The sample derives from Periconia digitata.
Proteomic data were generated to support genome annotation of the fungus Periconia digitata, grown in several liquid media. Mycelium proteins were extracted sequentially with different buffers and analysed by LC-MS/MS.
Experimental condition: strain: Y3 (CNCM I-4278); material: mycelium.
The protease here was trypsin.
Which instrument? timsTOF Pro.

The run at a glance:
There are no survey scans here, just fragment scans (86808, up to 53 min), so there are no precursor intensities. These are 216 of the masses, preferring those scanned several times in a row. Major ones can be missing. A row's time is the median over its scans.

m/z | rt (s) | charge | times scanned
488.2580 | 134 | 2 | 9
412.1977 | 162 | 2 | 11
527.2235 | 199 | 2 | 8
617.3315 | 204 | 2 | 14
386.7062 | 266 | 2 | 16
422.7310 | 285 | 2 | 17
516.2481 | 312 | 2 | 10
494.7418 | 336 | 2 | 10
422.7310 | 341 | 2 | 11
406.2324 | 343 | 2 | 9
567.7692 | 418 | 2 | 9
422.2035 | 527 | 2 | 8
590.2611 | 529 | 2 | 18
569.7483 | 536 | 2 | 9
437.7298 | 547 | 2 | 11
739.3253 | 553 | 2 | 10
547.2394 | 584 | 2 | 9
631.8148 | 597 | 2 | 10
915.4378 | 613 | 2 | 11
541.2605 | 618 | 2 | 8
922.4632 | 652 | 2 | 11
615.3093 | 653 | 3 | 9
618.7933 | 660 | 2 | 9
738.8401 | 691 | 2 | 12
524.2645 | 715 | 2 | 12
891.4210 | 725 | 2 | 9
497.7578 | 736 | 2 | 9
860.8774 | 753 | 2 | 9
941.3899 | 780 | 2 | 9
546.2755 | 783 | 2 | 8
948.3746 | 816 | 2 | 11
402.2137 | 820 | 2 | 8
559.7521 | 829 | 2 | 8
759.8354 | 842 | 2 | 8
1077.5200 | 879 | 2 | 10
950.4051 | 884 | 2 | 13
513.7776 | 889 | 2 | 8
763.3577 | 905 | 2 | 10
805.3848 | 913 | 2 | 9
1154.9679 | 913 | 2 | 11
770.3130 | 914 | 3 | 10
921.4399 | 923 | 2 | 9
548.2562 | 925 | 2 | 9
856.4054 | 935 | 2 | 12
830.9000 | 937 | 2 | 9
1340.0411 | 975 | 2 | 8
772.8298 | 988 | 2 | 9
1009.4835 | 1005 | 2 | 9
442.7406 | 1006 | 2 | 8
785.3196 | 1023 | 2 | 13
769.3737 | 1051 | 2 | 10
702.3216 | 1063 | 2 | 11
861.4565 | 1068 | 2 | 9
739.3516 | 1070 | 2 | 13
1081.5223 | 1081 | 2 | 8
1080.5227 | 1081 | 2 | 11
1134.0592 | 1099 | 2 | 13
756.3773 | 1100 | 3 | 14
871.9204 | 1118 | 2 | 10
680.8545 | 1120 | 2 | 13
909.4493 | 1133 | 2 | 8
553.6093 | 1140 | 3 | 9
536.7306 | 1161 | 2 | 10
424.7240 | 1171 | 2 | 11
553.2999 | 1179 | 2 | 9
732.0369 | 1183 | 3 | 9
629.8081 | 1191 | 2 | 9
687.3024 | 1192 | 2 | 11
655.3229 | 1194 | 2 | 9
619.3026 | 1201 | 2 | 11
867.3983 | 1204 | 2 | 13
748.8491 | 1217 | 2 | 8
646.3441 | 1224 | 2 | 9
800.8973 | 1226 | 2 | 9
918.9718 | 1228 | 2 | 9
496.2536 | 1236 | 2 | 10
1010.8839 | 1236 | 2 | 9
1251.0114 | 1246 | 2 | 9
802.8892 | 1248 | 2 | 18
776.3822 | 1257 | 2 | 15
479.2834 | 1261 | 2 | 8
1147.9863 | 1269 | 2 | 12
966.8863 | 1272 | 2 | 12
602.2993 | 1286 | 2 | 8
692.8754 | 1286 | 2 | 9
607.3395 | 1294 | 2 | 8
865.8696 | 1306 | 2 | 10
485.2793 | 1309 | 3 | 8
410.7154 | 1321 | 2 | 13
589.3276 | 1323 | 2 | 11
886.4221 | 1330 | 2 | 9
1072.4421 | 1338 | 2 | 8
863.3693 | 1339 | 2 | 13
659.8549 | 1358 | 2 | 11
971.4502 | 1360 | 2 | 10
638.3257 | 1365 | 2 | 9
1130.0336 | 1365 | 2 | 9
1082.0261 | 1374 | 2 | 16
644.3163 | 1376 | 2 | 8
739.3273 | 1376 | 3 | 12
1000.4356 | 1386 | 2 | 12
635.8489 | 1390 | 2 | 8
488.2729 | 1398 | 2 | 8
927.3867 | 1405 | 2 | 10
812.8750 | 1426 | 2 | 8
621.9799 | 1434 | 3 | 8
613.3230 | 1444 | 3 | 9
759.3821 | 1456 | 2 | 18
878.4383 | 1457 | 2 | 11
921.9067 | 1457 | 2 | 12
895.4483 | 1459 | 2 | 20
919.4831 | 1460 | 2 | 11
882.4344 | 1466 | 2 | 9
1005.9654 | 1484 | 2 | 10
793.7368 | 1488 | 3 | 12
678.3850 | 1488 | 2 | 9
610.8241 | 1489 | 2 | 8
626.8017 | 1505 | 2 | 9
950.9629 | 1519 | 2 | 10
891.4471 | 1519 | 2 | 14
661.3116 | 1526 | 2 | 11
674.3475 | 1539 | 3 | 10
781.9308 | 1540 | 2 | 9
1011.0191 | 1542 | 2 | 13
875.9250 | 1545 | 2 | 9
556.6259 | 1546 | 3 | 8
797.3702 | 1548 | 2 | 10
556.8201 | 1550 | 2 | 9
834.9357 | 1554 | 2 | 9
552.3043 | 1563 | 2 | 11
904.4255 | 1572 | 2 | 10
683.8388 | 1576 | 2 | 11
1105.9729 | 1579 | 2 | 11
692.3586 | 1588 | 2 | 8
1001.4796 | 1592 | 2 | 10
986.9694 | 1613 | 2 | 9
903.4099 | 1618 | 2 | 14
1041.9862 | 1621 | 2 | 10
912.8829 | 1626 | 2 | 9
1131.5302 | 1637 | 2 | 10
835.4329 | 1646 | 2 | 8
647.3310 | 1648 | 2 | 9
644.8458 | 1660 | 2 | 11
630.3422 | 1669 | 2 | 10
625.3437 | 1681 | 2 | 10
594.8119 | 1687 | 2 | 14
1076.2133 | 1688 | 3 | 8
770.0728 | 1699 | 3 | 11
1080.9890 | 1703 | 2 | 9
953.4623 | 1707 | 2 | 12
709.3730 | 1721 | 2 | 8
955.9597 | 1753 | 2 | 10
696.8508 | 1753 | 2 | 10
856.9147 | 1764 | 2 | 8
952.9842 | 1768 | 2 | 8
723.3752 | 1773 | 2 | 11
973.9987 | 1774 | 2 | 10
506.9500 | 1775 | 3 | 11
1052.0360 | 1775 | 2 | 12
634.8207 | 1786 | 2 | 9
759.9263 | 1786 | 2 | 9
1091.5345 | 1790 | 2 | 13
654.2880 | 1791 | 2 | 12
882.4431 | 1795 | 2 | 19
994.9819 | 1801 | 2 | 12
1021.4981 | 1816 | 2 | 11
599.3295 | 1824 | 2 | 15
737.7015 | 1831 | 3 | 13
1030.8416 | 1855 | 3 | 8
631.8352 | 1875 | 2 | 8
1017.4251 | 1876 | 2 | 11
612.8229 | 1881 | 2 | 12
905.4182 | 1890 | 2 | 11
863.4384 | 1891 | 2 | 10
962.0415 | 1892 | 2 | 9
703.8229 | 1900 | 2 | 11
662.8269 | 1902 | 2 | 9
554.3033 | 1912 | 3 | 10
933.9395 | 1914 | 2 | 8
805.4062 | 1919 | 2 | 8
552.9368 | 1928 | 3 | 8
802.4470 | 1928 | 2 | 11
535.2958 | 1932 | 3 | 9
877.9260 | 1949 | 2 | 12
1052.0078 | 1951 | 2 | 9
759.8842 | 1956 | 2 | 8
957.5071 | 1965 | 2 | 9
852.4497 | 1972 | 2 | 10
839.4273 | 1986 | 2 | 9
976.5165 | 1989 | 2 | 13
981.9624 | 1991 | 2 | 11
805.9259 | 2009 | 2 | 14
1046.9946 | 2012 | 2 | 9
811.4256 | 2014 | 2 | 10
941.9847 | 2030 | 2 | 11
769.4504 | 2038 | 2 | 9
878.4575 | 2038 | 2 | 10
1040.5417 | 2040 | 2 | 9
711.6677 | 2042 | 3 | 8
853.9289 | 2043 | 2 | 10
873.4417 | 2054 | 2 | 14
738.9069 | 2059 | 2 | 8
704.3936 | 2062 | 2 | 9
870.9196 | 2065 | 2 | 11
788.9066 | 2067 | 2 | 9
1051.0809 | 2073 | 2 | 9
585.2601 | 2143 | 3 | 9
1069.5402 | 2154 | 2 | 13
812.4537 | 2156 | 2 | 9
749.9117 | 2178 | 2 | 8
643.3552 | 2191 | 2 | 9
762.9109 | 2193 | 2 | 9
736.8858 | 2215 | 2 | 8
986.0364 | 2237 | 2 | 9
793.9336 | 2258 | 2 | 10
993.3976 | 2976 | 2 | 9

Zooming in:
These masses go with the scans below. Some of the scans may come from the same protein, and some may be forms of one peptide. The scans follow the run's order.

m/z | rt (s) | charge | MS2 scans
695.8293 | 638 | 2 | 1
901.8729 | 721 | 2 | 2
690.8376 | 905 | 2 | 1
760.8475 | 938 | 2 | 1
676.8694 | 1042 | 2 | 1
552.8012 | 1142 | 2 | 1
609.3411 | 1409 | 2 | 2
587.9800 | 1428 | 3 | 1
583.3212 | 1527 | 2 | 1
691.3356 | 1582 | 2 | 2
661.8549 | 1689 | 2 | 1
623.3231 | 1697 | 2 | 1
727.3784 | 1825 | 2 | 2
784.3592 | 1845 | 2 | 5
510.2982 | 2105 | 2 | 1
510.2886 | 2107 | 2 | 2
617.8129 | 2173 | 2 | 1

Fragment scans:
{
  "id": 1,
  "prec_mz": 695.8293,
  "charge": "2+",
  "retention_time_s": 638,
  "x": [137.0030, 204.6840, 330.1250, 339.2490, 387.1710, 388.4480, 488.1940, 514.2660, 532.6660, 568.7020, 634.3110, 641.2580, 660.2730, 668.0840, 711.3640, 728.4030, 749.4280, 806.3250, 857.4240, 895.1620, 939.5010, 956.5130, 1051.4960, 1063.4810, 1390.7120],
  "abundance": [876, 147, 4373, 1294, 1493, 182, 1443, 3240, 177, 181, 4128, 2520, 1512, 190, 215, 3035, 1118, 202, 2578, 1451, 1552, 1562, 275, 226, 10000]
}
Matched peaks: 514.2660: y4 | 634.3110: b5
Assignment: GWSFRENTTHR, speculative
Protein: C4-dicarboxylate/malic acid transporter (PDIGIT_LOCUS13544, A0A9W4XQX9), if the peptide is right

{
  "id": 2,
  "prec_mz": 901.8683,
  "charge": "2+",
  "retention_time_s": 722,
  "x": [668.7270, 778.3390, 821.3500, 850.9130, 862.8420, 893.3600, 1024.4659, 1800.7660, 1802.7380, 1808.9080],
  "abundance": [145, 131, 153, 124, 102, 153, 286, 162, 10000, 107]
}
Matched peaks: 893.3600: precursor-NH3++
Assignment: YDAEYEEHEAQYQK, tentative
Protein: Pre-mRNA-splicing factor CWC22 (PDIGIT_LOCUS10869, A0A9W4ULY2), if the peptide is right

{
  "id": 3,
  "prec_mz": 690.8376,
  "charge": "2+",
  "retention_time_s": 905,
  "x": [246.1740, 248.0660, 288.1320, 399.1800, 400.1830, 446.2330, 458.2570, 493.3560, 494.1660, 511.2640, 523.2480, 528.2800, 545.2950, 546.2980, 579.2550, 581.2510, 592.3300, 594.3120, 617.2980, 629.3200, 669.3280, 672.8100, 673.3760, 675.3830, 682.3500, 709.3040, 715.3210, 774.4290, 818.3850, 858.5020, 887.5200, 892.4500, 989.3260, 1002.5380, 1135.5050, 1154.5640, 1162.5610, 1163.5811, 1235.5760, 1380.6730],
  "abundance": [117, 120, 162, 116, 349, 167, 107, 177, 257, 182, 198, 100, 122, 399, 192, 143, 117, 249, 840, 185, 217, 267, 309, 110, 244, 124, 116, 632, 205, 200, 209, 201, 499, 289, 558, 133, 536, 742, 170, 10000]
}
Matched peaks: 545.2950: y5 | 673.3760: y6 +K | 774.4290: y7 +T | 887.5200: y8 +I | 1002.5380: y9 +D | 1162.5610: y10 +C[Carbamidomethyl] | 617.2980: y11++ +A | 494.1660: b4 | 1135.5050: b10 | 818.3850: b7-H2O | 1380.6730: precursor
Assignment: FAC[Carbamidomethyl]DITKPSDVK, firm
Protein: NAD(P)-binding protein (PDIGIT_LOCUS6966, A0A9W4UEK9)

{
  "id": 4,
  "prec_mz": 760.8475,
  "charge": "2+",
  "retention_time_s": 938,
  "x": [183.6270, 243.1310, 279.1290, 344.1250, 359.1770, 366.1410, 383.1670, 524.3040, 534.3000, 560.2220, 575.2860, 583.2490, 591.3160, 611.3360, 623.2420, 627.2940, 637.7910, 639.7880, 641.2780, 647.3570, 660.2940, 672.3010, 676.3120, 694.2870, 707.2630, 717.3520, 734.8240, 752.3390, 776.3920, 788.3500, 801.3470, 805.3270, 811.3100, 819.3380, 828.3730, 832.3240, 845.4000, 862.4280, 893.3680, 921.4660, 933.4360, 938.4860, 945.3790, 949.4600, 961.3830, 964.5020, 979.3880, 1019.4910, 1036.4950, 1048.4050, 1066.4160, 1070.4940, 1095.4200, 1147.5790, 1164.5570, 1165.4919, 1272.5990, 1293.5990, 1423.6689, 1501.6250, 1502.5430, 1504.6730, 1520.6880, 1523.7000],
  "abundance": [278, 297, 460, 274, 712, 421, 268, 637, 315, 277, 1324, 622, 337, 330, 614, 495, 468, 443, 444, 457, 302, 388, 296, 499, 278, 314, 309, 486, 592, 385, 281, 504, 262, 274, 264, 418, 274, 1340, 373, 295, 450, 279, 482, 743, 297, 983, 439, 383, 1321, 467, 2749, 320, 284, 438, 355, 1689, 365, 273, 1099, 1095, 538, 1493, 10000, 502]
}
Matched peaks: 805.3270: y8 | 979.3880: y10 +SS | 1066.4160: y11 +S | 1165.4919: y12 +V | 583.2490: y12++ | 639.7880: y13++ +L | 243.1310: b2 +EL | 366.1410: y7-NH3++ | 961.3830: y10-H2O | 1048.4050: y11-H2O | 524.3040: b5-H2O | 611.3360: b6-H2O | 752.3390: precursor-NH3++ | 1520.6880: precursor
Assignment: ELLVSSSGGDGNEEK, good
Protein: Glycosyl hydrolase family 13 catalytic domain-containing protein (PDIGIT_LOCUS14776, A0A9W4UUV8)

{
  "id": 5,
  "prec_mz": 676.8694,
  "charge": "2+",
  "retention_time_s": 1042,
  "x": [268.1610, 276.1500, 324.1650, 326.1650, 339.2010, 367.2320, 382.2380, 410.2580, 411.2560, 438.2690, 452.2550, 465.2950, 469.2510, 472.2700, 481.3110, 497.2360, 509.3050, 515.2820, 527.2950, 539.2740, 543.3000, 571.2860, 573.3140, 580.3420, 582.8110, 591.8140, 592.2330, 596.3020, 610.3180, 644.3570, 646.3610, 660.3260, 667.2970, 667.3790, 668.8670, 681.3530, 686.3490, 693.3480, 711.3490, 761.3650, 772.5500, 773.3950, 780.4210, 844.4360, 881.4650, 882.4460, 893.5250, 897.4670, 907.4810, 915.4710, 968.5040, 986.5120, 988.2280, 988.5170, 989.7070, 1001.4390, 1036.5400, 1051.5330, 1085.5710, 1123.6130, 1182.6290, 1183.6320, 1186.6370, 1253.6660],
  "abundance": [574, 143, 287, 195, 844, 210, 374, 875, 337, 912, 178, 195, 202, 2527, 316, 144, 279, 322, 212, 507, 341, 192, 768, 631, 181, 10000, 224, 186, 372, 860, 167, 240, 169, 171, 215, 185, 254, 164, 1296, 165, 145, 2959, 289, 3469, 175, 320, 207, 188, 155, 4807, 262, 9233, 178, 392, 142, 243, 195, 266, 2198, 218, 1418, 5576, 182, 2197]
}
Matched peaks: no assignments
Assignment: no confident match

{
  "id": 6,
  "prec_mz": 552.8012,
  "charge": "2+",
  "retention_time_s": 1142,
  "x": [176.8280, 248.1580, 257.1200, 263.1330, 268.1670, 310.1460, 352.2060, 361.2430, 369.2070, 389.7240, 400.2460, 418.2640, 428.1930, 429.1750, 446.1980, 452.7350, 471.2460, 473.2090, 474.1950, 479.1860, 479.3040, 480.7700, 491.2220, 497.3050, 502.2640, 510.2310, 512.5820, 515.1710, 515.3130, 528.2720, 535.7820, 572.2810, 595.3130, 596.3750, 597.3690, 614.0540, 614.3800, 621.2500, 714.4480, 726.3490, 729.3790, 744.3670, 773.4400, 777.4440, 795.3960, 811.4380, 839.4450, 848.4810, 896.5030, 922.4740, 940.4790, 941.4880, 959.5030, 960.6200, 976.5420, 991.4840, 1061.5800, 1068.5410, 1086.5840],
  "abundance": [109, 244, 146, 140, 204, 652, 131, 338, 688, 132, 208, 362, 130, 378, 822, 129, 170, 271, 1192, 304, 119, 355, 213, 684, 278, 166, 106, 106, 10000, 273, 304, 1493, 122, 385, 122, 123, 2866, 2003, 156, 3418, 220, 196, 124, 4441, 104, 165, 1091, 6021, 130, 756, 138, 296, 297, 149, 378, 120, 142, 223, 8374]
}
Matched peaks: 248.1580: y2 +TK | 361.2430: y3 +L | 418.2640: y4 +G | 515.3130: y5 +P | 614.3800: y6 +V | 777.4440: y7 +Y | 848.4810: y8 +A | 976.5420: y9 +Q | 257.1200: b2 +QQ | 491.2220: b4 +AY | 744.3670: b7 +VPG | 400.2460: y4-H2O | 497.3050: y5-H2O | 596.3750: y6-H2O | 597.3690: y6-NH3 | 959.5030: y9-NH3 | 310.1460: b3-H2O | 473.2090: b4-H2O | 474.1950: b4-NH3 | 572.2810: b5-H2O | 726.3490: b7-H2O | 839.4450: b8-H2O | 940.4790: b9-H2O
Assignment: QQAYVPGLTK, firm
Protein: Uncharacterized protein (PDIGIT_LOCUS1614, A0A9W4XEB1)

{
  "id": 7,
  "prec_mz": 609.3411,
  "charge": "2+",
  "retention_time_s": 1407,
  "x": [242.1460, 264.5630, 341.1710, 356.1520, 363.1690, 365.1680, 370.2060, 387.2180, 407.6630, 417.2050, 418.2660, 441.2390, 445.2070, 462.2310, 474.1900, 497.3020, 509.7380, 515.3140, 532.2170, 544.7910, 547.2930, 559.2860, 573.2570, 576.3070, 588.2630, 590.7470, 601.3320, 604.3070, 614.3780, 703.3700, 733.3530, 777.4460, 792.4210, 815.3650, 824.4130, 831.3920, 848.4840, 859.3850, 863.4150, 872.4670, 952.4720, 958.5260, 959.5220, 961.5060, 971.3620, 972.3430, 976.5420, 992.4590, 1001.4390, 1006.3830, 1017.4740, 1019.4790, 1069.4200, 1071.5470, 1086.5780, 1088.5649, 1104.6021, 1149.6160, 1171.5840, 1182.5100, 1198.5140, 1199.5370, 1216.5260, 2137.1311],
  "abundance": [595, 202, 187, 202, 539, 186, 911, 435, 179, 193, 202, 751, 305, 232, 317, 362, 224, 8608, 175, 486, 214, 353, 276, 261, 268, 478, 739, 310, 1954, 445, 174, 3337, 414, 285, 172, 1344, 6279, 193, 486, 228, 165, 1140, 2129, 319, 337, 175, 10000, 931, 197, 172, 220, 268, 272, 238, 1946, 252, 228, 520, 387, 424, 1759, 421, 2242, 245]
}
Compared with scan 6, the neutral mass is about 113.08 Da heavier. Shared peaks include scan 6's y4, y5, y6, y7, y8 and y9. Moved by the same mass: that scan's b2 to 370.2060 (b3 here), b4 to 604.3070 (b5 here).
Matched peaks: 418.2660: y4 | 515.3140: y5 +P | 614.3780: y6 +V | 777.4460: y7 +Y | 848.4840: y8 +A | 976.5420: y9 +Q | 1104.6021: y10 +Q | 242.1460: b2 +LQ | 370.2060: b3 +Q | 441.2390: b4 +A | 604.3070: b5 +Y | 703.3700: b6 +V | 497.3020: y5-H2O | 958.5260: y9-H2O | 959.5220: y9-NH3 | 1086.5780: y10-H2O | 576.3070: a5 | 462.2310: QAYV internal
Assignment: LQQAYVPGLTK, firm
Protein: Uncharacterized protein (PDIGIT_LOCUS1614, A0A9W4XEB1)

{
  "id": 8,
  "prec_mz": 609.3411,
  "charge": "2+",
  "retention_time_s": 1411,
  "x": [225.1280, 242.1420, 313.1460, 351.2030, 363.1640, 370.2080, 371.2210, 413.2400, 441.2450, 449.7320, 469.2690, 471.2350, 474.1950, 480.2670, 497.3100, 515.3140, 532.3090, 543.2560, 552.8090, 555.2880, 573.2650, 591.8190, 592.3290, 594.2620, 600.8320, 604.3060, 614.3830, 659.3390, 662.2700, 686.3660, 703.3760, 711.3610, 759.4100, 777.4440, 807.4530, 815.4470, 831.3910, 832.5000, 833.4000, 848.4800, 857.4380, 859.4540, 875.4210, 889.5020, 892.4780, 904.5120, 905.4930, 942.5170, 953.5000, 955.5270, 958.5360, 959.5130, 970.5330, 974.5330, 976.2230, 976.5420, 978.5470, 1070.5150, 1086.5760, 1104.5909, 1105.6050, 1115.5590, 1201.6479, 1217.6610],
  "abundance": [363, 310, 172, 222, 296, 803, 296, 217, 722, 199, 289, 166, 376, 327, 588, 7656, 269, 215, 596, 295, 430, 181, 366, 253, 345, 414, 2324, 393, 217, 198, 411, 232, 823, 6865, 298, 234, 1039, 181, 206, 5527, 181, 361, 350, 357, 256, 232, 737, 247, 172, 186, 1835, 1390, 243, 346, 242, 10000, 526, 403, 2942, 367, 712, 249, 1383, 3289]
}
The same precursor as scan 7 and at about the same time. Shared peaks include that scan's b5, b6, y5, y6, y7, y8, y9 and y10.
Matched peaks: 515.3140: y5 | 614.3830: y6 +V | 777.4440: y7 +Y | 848.4800: y8 +A | 976.5420: y9 +Q | 1104.5909: y10 +Q | 552.8090: y10++ | 370.2080: b3 +LQQ | 441.2450: b4 +A | 604.3060: b5 +Y | 703.3760: b6 +V | 857.4380: b8 +PG | 970.5330: b9 +L | 497.3100: y5-H2O | 958.5360: y9-H2O | 959.5130: y9-NH3 | 480.2670: y9-NH3++ | 1086.5760: y10-H2O | 953.5000: b9-NH3 | 600.8320: precursor-NH3++ | 363.1640: QAY internal
Assignment: LQQAYVPGLTK, firm
Protein: Uncharacterized protein (PDIGIT_LOCUS1614, A0A9W4XEB1)

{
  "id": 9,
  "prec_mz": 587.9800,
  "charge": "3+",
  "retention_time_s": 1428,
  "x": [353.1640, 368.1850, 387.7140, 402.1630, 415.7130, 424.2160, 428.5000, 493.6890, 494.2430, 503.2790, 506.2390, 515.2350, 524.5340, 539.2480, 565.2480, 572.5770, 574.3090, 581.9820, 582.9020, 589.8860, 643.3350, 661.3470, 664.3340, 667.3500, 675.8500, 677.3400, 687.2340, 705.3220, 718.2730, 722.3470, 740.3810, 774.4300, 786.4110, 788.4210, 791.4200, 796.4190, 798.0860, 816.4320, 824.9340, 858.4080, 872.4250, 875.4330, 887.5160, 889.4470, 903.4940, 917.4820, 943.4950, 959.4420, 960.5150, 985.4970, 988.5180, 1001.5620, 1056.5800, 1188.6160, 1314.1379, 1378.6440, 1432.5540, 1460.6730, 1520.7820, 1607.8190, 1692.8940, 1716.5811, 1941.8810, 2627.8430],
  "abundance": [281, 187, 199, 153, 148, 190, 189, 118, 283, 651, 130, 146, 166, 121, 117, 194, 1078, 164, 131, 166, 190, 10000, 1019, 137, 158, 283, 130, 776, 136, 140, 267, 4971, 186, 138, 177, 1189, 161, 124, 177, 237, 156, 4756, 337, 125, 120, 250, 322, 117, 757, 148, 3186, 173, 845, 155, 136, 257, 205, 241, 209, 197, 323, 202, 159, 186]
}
Matched peaks: 503.2790: y4 | 574.3090: y5 +A | 661.3470: y6 +S | 774.4300: y7 +I | 387.7140: y7++ | 887.5160: y8 +I | 1001.5620: y9 +N | 675.8500: y12++ +HDP | 796.4190: y14++ +IQ | 664.3340: b6 | 875.4330: b8 +PN | 988.5180: b9 +I | 1188.6160: b11 +IS | 643.3350: y6-H2O | 858.4080: b8-NH3 | 960.5150: a9 | 581.9820: precursor-H2O+++
Assignment: AVIQHDPNIISADQLK, firm
Protein: P-type Cu(+) transporter (PDIGIT_LOCUS12489, A0A9W4XPX3)

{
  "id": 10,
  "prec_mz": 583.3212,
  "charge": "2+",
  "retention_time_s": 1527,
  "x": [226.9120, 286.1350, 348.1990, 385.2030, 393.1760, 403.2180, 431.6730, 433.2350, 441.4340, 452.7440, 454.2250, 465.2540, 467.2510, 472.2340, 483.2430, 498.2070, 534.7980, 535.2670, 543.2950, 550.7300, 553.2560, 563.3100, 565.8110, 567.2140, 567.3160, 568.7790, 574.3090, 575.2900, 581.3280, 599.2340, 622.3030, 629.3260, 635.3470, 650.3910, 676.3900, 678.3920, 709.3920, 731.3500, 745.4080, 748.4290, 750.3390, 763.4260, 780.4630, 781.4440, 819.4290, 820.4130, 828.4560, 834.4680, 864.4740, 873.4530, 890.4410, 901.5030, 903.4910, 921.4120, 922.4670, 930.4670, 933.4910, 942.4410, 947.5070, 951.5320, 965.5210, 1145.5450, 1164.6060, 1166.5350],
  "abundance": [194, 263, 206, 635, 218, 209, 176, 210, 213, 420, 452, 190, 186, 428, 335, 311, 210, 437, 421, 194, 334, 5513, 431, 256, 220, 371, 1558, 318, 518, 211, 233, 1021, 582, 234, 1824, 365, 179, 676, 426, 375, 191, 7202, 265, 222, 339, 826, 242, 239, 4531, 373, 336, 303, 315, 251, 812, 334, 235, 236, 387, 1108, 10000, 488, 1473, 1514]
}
Matched peaks: 563.3100: y5 | 676.3900: y6 +I | 763.4260: y7 +S | 864.4740: y8 +T | 965.5210: y9 +T | 403.2180: b4 | 745.4080: y7-H2O | 947.5070: y9-H2O | 385.2030: b4-H2O | 472.2340: b5-H2O
Assignment: SITTSISSLTR, firm
Protein: NAD(P)-binding protein (PDIGIT_LOCUS6966, A0A9W4UEK9)

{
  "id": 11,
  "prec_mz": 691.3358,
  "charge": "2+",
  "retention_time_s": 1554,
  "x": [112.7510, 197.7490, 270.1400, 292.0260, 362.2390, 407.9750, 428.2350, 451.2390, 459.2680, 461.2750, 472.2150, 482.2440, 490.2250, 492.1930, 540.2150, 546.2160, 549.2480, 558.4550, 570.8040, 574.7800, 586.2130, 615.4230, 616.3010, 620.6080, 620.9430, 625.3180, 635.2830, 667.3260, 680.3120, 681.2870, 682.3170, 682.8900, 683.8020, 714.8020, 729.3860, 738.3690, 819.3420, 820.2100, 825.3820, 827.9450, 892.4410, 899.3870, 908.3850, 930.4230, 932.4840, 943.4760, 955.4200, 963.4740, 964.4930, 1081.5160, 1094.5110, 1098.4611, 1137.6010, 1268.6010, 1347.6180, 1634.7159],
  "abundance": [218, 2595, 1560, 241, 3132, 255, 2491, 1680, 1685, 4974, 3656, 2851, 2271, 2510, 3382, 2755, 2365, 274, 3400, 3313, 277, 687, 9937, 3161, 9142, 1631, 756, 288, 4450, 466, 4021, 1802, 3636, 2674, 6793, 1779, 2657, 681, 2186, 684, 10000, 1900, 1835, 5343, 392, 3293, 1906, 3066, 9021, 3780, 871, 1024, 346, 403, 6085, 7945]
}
Matched peaks: 616.3010: y6 | 729.3860: y7 +L | 892.4410: y8 +Y | 963.4740: y9 +A | 482.2440: y9++ | 1094.5110: y10 +M | 1268.6010: y12 +SS | 490.2250: b5 | 270.1400: b3-H2O | 472.2150: b5-H2O | 635.2830: b6-H2O | 682.3170: precursor-H2O++
Assignment: LSSMAYLEGASPR, firm
Protein: Uncharacterized protein (PDIGIT_LOCUS1614, A0A9W4XEB1)

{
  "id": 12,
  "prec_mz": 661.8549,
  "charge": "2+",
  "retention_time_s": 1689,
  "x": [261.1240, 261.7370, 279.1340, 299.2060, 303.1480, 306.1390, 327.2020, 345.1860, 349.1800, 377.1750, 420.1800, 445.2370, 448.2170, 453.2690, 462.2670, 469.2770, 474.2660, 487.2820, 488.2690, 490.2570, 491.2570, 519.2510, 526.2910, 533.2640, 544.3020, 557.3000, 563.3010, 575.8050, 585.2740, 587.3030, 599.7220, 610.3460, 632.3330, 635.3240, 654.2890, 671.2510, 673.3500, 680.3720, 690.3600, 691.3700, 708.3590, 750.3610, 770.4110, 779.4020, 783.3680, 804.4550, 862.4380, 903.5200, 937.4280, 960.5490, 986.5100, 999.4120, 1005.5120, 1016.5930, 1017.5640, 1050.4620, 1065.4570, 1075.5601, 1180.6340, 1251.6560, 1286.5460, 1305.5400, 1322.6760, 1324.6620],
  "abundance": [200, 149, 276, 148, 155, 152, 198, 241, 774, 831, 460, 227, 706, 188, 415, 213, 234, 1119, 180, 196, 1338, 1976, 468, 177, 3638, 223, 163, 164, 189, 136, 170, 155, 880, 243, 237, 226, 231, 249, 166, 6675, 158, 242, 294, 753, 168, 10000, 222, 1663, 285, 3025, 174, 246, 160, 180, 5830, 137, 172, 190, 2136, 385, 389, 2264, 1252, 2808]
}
Matched peaks: 487.2820: y5 | 544.3020: y6 +G | 691.3700: y7 +F | 804.4550: y8 +I | 903.5200: y9 +V | 960.5490: y10 +G | 1017.5640: y11 +G | 1180.6340: y12 +Y | 1251.6560: y13 +A | 306.1390: b3 +AAY | 420.1800: b5 +GG | 519.2510: b6 +V | 632.3330: b7 +I | 779.4020: b8 +F | 1075.5601: b12 | 469.2770: y5-H2O | 526.2910: y6-H2O | 673.3500: y7-H2O | 986.5100: b11-H2O | 491.2570: a6 | 327.2020: GGVI internal | 377.1750: YGGV internal
Assignment: AAYGGVIFGPAATK, firm
Protein: Uncharacterized protein (PDIGIT_LOCUS1614, A0A9W4XEB1)

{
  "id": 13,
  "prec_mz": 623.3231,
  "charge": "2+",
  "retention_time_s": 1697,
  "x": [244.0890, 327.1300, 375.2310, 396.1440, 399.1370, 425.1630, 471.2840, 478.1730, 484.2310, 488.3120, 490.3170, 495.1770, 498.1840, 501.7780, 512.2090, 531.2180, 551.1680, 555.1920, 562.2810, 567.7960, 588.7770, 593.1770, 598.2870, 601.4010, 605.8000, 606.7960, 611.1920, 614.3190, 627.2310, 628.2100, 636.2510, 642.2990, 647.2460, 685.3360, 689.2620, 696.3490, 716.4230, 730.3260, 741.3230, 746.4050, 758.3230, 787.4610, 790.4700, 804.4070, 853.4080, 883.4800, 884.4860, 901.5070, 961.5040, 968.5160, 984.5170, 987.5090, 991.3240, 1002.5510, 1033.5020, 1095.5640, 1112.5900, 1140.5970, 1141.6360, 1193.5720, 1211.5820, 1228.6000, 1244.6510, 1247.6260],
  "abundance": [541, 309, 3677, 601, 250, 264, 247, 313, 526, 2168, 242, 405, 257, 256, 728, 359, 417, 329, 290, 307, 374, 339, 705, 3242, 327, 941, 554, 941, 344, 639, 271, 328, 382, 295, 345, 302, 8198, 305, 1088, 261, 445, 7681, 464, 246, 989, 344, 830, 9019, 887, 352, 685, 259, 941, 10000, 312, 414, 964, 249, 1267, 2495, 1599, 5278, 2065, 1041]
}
Matched peaks: 375.2310: y3 +SLR | 488.3120: y4 +I | 601.4010: y5 +L | 716.4230: y6 +D | 787.4610: y7 +A | 901.5070: y8 +N | 1002.5510: y9 +T | 501.7780: y9++ | 244.0890: b2 +DQ | 758.3230: b7 | 471.2840: y4-NH3 | 883.4800: y8-H2O | 884.4860: y8-NH3 | 1112.5900: y10-H2O | 327.1300: b3-H2O | 512.2090: b5-H2O | 627.2310: b6-H2O | 628.2100: b6-NH3 | 853.4080: b8-H2O | 730.3260: a7 | 614.3190: precursor-H2O++
Assignment: DQTNADLISLR, firm
Protein: Pre-mRNA-splicing factor CWC22 (PDIGIT_LOCUS10869, A0A9W4ULY2)

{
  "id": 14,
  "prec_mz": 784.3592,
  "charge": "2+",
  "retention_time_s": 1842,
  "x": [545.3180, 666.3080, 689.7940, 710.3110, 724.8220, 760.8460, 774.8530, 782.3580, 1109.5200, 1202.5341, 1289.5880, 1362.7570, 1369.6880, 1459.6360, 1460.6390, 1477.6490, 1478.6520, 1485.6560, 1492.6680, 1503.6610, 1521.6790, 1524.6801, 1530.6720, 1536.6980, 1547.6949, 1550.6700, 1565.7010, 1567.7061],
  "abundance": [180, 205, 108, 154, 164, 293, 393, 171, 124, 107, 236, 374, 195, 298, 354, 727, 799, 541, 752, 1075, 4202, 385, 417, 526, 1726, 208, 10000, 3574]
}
Matched peaks: no assignments
Assignment: none found

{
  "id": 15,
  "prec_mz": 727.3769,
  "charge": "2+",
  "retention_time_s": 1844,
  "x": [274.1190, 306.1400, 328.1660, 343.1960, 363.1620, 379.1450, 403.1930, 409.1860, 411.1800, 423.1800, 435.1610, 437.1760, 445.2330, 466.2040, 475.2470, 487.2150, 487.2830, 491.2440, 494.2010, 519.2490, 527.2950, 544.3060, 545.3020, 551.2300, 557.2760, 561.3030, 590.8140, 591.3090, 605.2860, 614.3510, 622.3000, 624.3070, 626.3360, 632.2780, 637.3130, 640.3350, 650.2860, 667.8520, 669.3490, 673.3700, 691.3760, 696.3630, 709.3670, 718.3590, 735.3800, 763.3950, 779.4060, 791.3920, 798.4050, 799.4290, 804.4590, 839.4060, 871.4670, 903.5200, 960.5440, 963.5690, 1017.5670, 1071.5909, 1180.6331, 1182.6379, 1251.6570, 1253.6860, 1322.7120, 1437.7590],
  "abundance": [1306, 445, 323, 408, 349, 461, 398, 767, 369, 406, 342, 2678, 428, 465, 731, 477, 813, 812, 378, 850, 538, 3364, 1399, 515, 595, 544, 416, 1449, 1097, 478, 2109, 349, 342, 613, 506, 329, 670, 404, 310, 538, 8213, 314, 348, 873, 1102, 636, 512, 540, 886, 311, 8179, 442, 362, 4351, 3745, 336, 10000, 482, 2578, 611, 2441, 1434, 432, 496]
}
Relative to scan 12, the neutral mass is about 131.04 Da heavier. Shared peaks include that scan's y6, y7, y8, y9, y10, y11, y12 and y13. Moved by the same mass: scan 12's b3 to 437.1760 (b4 here), b5 to 551.2300 (b6 here), b6 to 650.2860 (b7 here), b7 to 763.3950 (b8 here).
Matched peaks: 487.2830: y5 | 544.3060: y6 +G | 691.3760: y7 +F | 804.4590: y8 +I | 903.5200: y9 +V | 960.5440: y10 +G | 1017.5670: y11 +G | 1180.6331: y12 +Y | 590.8140: y12++ | 1251.6570: y13 +A | 626.3360: y13++ | 1322.7120: y14 +A | 274.1190: b3 +MAA | 437.1760: b4 +Y | 494.2010: b5 +G | 551.2300: b6 +G | 650.2860: b7 +V | 763.3950: b8 +I | 673.3700: y7-H2O | 632.2780: b7-H2O | 409.1860: a4 | 622.3000: a7 | 735.3800: a8 | 718.3590: precursor-H2O++ | 306.1400: AAY internal | 363.1620: AAYG internal
Assignment: MAAYGGVIFGPAATK, firm
Protein: Uncharacterized protein (PDIGIT_LOCUS1614, A0A9W4XEB1)

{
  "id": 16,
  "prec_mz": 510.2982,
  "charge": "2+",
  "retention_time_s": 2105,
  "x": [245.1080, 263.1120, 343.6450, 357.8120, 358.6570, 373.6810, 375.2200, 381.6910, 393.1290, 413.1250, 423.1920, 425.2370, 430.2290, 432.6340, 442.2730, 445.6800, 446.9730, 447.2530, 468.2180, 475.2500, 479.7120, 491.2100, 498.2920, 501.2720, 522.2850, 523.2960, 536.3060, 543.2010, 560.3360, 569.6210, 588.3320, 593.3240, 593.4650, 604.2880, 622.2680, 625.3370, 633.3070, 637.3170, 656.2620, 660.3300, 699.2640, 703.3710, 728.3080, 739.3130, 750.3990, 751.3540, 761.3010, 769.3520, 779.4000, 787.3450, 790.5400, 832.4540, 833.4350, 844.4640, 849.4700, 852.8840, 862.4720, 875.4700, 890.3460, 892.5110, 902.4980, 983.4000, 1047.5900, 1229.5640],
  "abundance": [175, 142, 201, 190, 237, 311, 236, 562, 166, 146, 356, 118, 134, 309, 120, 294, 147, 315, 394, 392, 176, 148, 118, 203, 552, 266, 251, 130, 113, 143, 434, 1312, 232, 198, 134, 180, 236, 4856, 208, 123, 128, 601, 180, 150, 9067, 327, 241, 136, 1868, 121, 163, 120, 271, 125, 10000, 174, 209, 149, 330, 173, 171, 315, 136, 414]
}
Matched peaks: 375.2200: y3 +IDK | 522.2850: y4 +F | 637.3170: y5 +D | 750.3990: y6 +L | 849.4700: y7 +V | 425.2370: y7++ | 498.2920: b5 | 245.1080: y2-NH3 | 832.4540: y7-NH3 | 475.2500: VLDF internal | 491.2100: DFID internal
Assignment: GIVLDFIDK, good
Protein: PHD-type domain-containing protein (PDIGIT_LOCUS8045, A0A9W4XNI6)

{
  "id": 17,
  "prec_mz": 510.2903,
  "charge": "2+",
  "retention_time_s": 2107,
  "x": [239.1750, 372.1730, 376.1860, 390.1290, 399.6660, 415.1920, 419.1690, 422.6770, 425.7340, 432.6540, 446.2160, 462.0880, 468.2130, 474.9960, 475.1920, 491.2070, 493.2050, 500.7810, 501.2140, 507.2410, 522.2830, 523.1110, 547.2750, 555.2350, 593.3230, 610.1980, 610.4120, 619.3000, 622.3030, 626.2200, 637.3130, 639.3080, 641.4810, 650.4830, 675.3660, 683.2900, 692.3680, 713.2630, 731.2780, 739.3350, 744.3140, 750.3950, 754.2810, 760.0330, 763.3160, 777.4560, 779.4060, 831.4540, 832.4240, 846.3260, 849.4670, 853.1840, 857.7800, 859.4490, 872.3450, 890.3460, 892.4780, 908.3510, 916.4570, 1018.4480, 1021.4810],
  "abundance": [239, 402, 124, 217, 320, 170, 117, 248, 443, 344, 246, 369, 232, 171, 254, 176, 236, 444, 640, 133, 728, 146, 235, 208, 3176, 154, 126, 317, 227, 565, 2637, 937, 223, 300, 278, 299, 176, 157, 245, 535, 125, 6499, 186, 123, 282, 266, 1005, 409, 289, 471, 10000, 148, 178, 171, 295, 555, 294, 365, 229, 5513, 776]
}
Same precursor as scan 16 and at about the same time. Shared peaks include that scan's y4, y5, y6 and y7.
Matched peaks: 522.2830: y4 | 637.3130: y5 +D | 750.3950: y6 +L | 849.4670: y7 +V | 619.3000: y5-H2O | 831.4540: y7-H2O | 376.1860: LDF internal
Assignment: GIVLDFIDK, good
Protein: PHD-type domain-containing protein (PDIGIT_LOCUS8045, A0A9W4XNI6)

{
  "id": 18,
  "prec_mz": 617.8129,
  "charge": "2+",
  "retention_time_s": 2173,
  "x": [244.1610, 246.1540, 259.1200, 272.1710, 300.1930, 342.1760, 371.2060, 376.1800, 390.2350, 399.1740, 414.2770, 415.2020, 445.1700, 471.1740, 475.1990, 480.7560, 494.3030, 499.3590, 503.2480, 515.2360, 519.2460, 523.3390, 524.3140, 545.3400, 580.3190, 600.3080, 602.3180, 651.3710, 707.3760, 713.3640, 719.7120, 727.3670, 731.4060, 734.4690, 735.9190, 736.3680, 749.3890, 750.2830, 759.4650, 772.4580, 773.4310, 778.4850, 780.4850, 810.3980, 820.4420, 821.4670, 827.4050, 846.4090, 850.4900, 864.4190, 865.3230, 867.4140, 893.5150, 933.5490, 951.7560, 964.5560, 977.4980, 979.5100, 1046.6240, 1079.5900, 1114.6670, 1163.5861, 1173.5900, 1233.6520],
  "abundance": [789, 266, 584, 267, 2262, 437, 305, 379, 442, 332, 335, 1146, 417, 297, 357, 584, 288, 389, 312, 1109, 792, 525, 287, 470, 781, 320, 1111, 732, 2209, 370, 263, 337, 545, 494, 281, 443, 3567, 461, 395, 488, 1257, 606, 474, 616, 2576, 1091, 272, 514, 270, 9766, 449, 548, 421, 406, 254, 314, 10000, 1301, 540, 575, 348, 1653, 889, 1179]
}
Matched peaks: 503.2480: y4 | 602.3180: y5 +V | 749.3890: y6 +F | 864.4190: y7 +D | 977.4980: y8 +I | 1163.5861: y9 +W | 371.2060: b3 +AWI | 846.4090: b7
Assignment: AWIDFVNDVR, firm
Protein: Uncharacterized protein (PDIGIT_LOCUS1985, A0A9W4U4N1)

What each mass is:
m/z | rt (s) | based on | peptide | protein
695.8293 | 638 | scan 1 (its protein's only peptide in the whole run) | GWSFRENTTHR (only a guess) | C4-dicarboxylate/malic acid transporter (A0A9W4XQX9), if the peptide is right (rests on one peptide)
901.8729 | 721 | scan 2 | YDAEYEEHEAQYQK (uncertain) | Pre-mRNA-splicing factor CWC22 (A0A9W4ULY2), if the peptide is right
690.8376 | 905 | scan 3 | FAC[Carbamidomethyl]DITKPSDVK | NAD(P)-binding protein (A0A9W4UEK9)
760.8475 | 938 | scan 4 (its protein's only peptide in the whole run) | ELLVSSSGGDGNEEK | Glycosyl hydrolase family 13 catalytic domain-containing protein (A0A9W4UUV8) (rests on one peptide)
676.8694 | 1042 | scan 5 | not assigned | -
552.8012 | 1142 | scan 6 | QQAYVPGLTK | Uncharacterized protein (A0A9W4XEB1)
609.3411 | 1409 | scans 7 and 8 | LQQAYVPGLTK | Uncharacterized protein (A0A9W4XEB1)
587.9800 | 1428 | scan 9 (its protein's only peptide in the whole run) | AVIQHDPNIISADQLK | P-type Cu(+) transporter (A0A9W4XPX3) (rests on one peptide)
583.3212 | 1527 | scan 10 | SITTSISSLTR | NAD(P)-binding protein (A0A9W4UEK9)
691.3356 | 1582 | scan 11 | LSSMAYLEGASPR | Uncharacterized protein (A0A9W4XEB1)
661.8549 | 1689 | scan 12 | AAYGGVIFGPAATK | Uncharacterized protein (A0A9W4XEB1)
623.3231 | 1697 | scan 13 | DQTNADLISLR | Pre-mRNA-splicing factor CWC22 (A0A9W4ULY2)
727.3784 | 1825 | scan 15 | MAAYGGVIFGPAATK | Uncharacterized protein (A0A9W4XEB1)
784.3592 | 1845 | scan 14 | not assigned | -
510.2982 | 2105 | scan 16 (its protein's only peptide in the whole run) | GIVLDFIDK | PHD-type domain-containing protein (A0A9W4XNI6) (rests on one peptide)
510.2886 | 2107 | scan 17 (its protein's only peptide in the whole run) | GIVLDFIDK | PHD-type domain-containing protein (A0A9W4XNI6) (rests on one peptide)
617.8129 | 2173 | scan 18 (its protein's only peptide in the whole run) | AWIDFVNDVR | Uncharacterized protein (A0A9W4U4N1) (rests on one peptide)

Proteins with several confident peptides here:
- Scans 3 and 10: 2 peptides of NAD(P)-binding protein (PDIGIT_LOCUS6966, A0A9W4UEK9). These scans cover residues 5-15 and 150-161 of its 289 residues.
- Scans 6, 7, 8, 11, 12 and 15: 5 peptides of Uncharacterized protein (PDIGIT_LOCUS1614, A0A9W4XEB1). These scans cover residues 53-67, 105-117 and 120-130 of its 190 residues.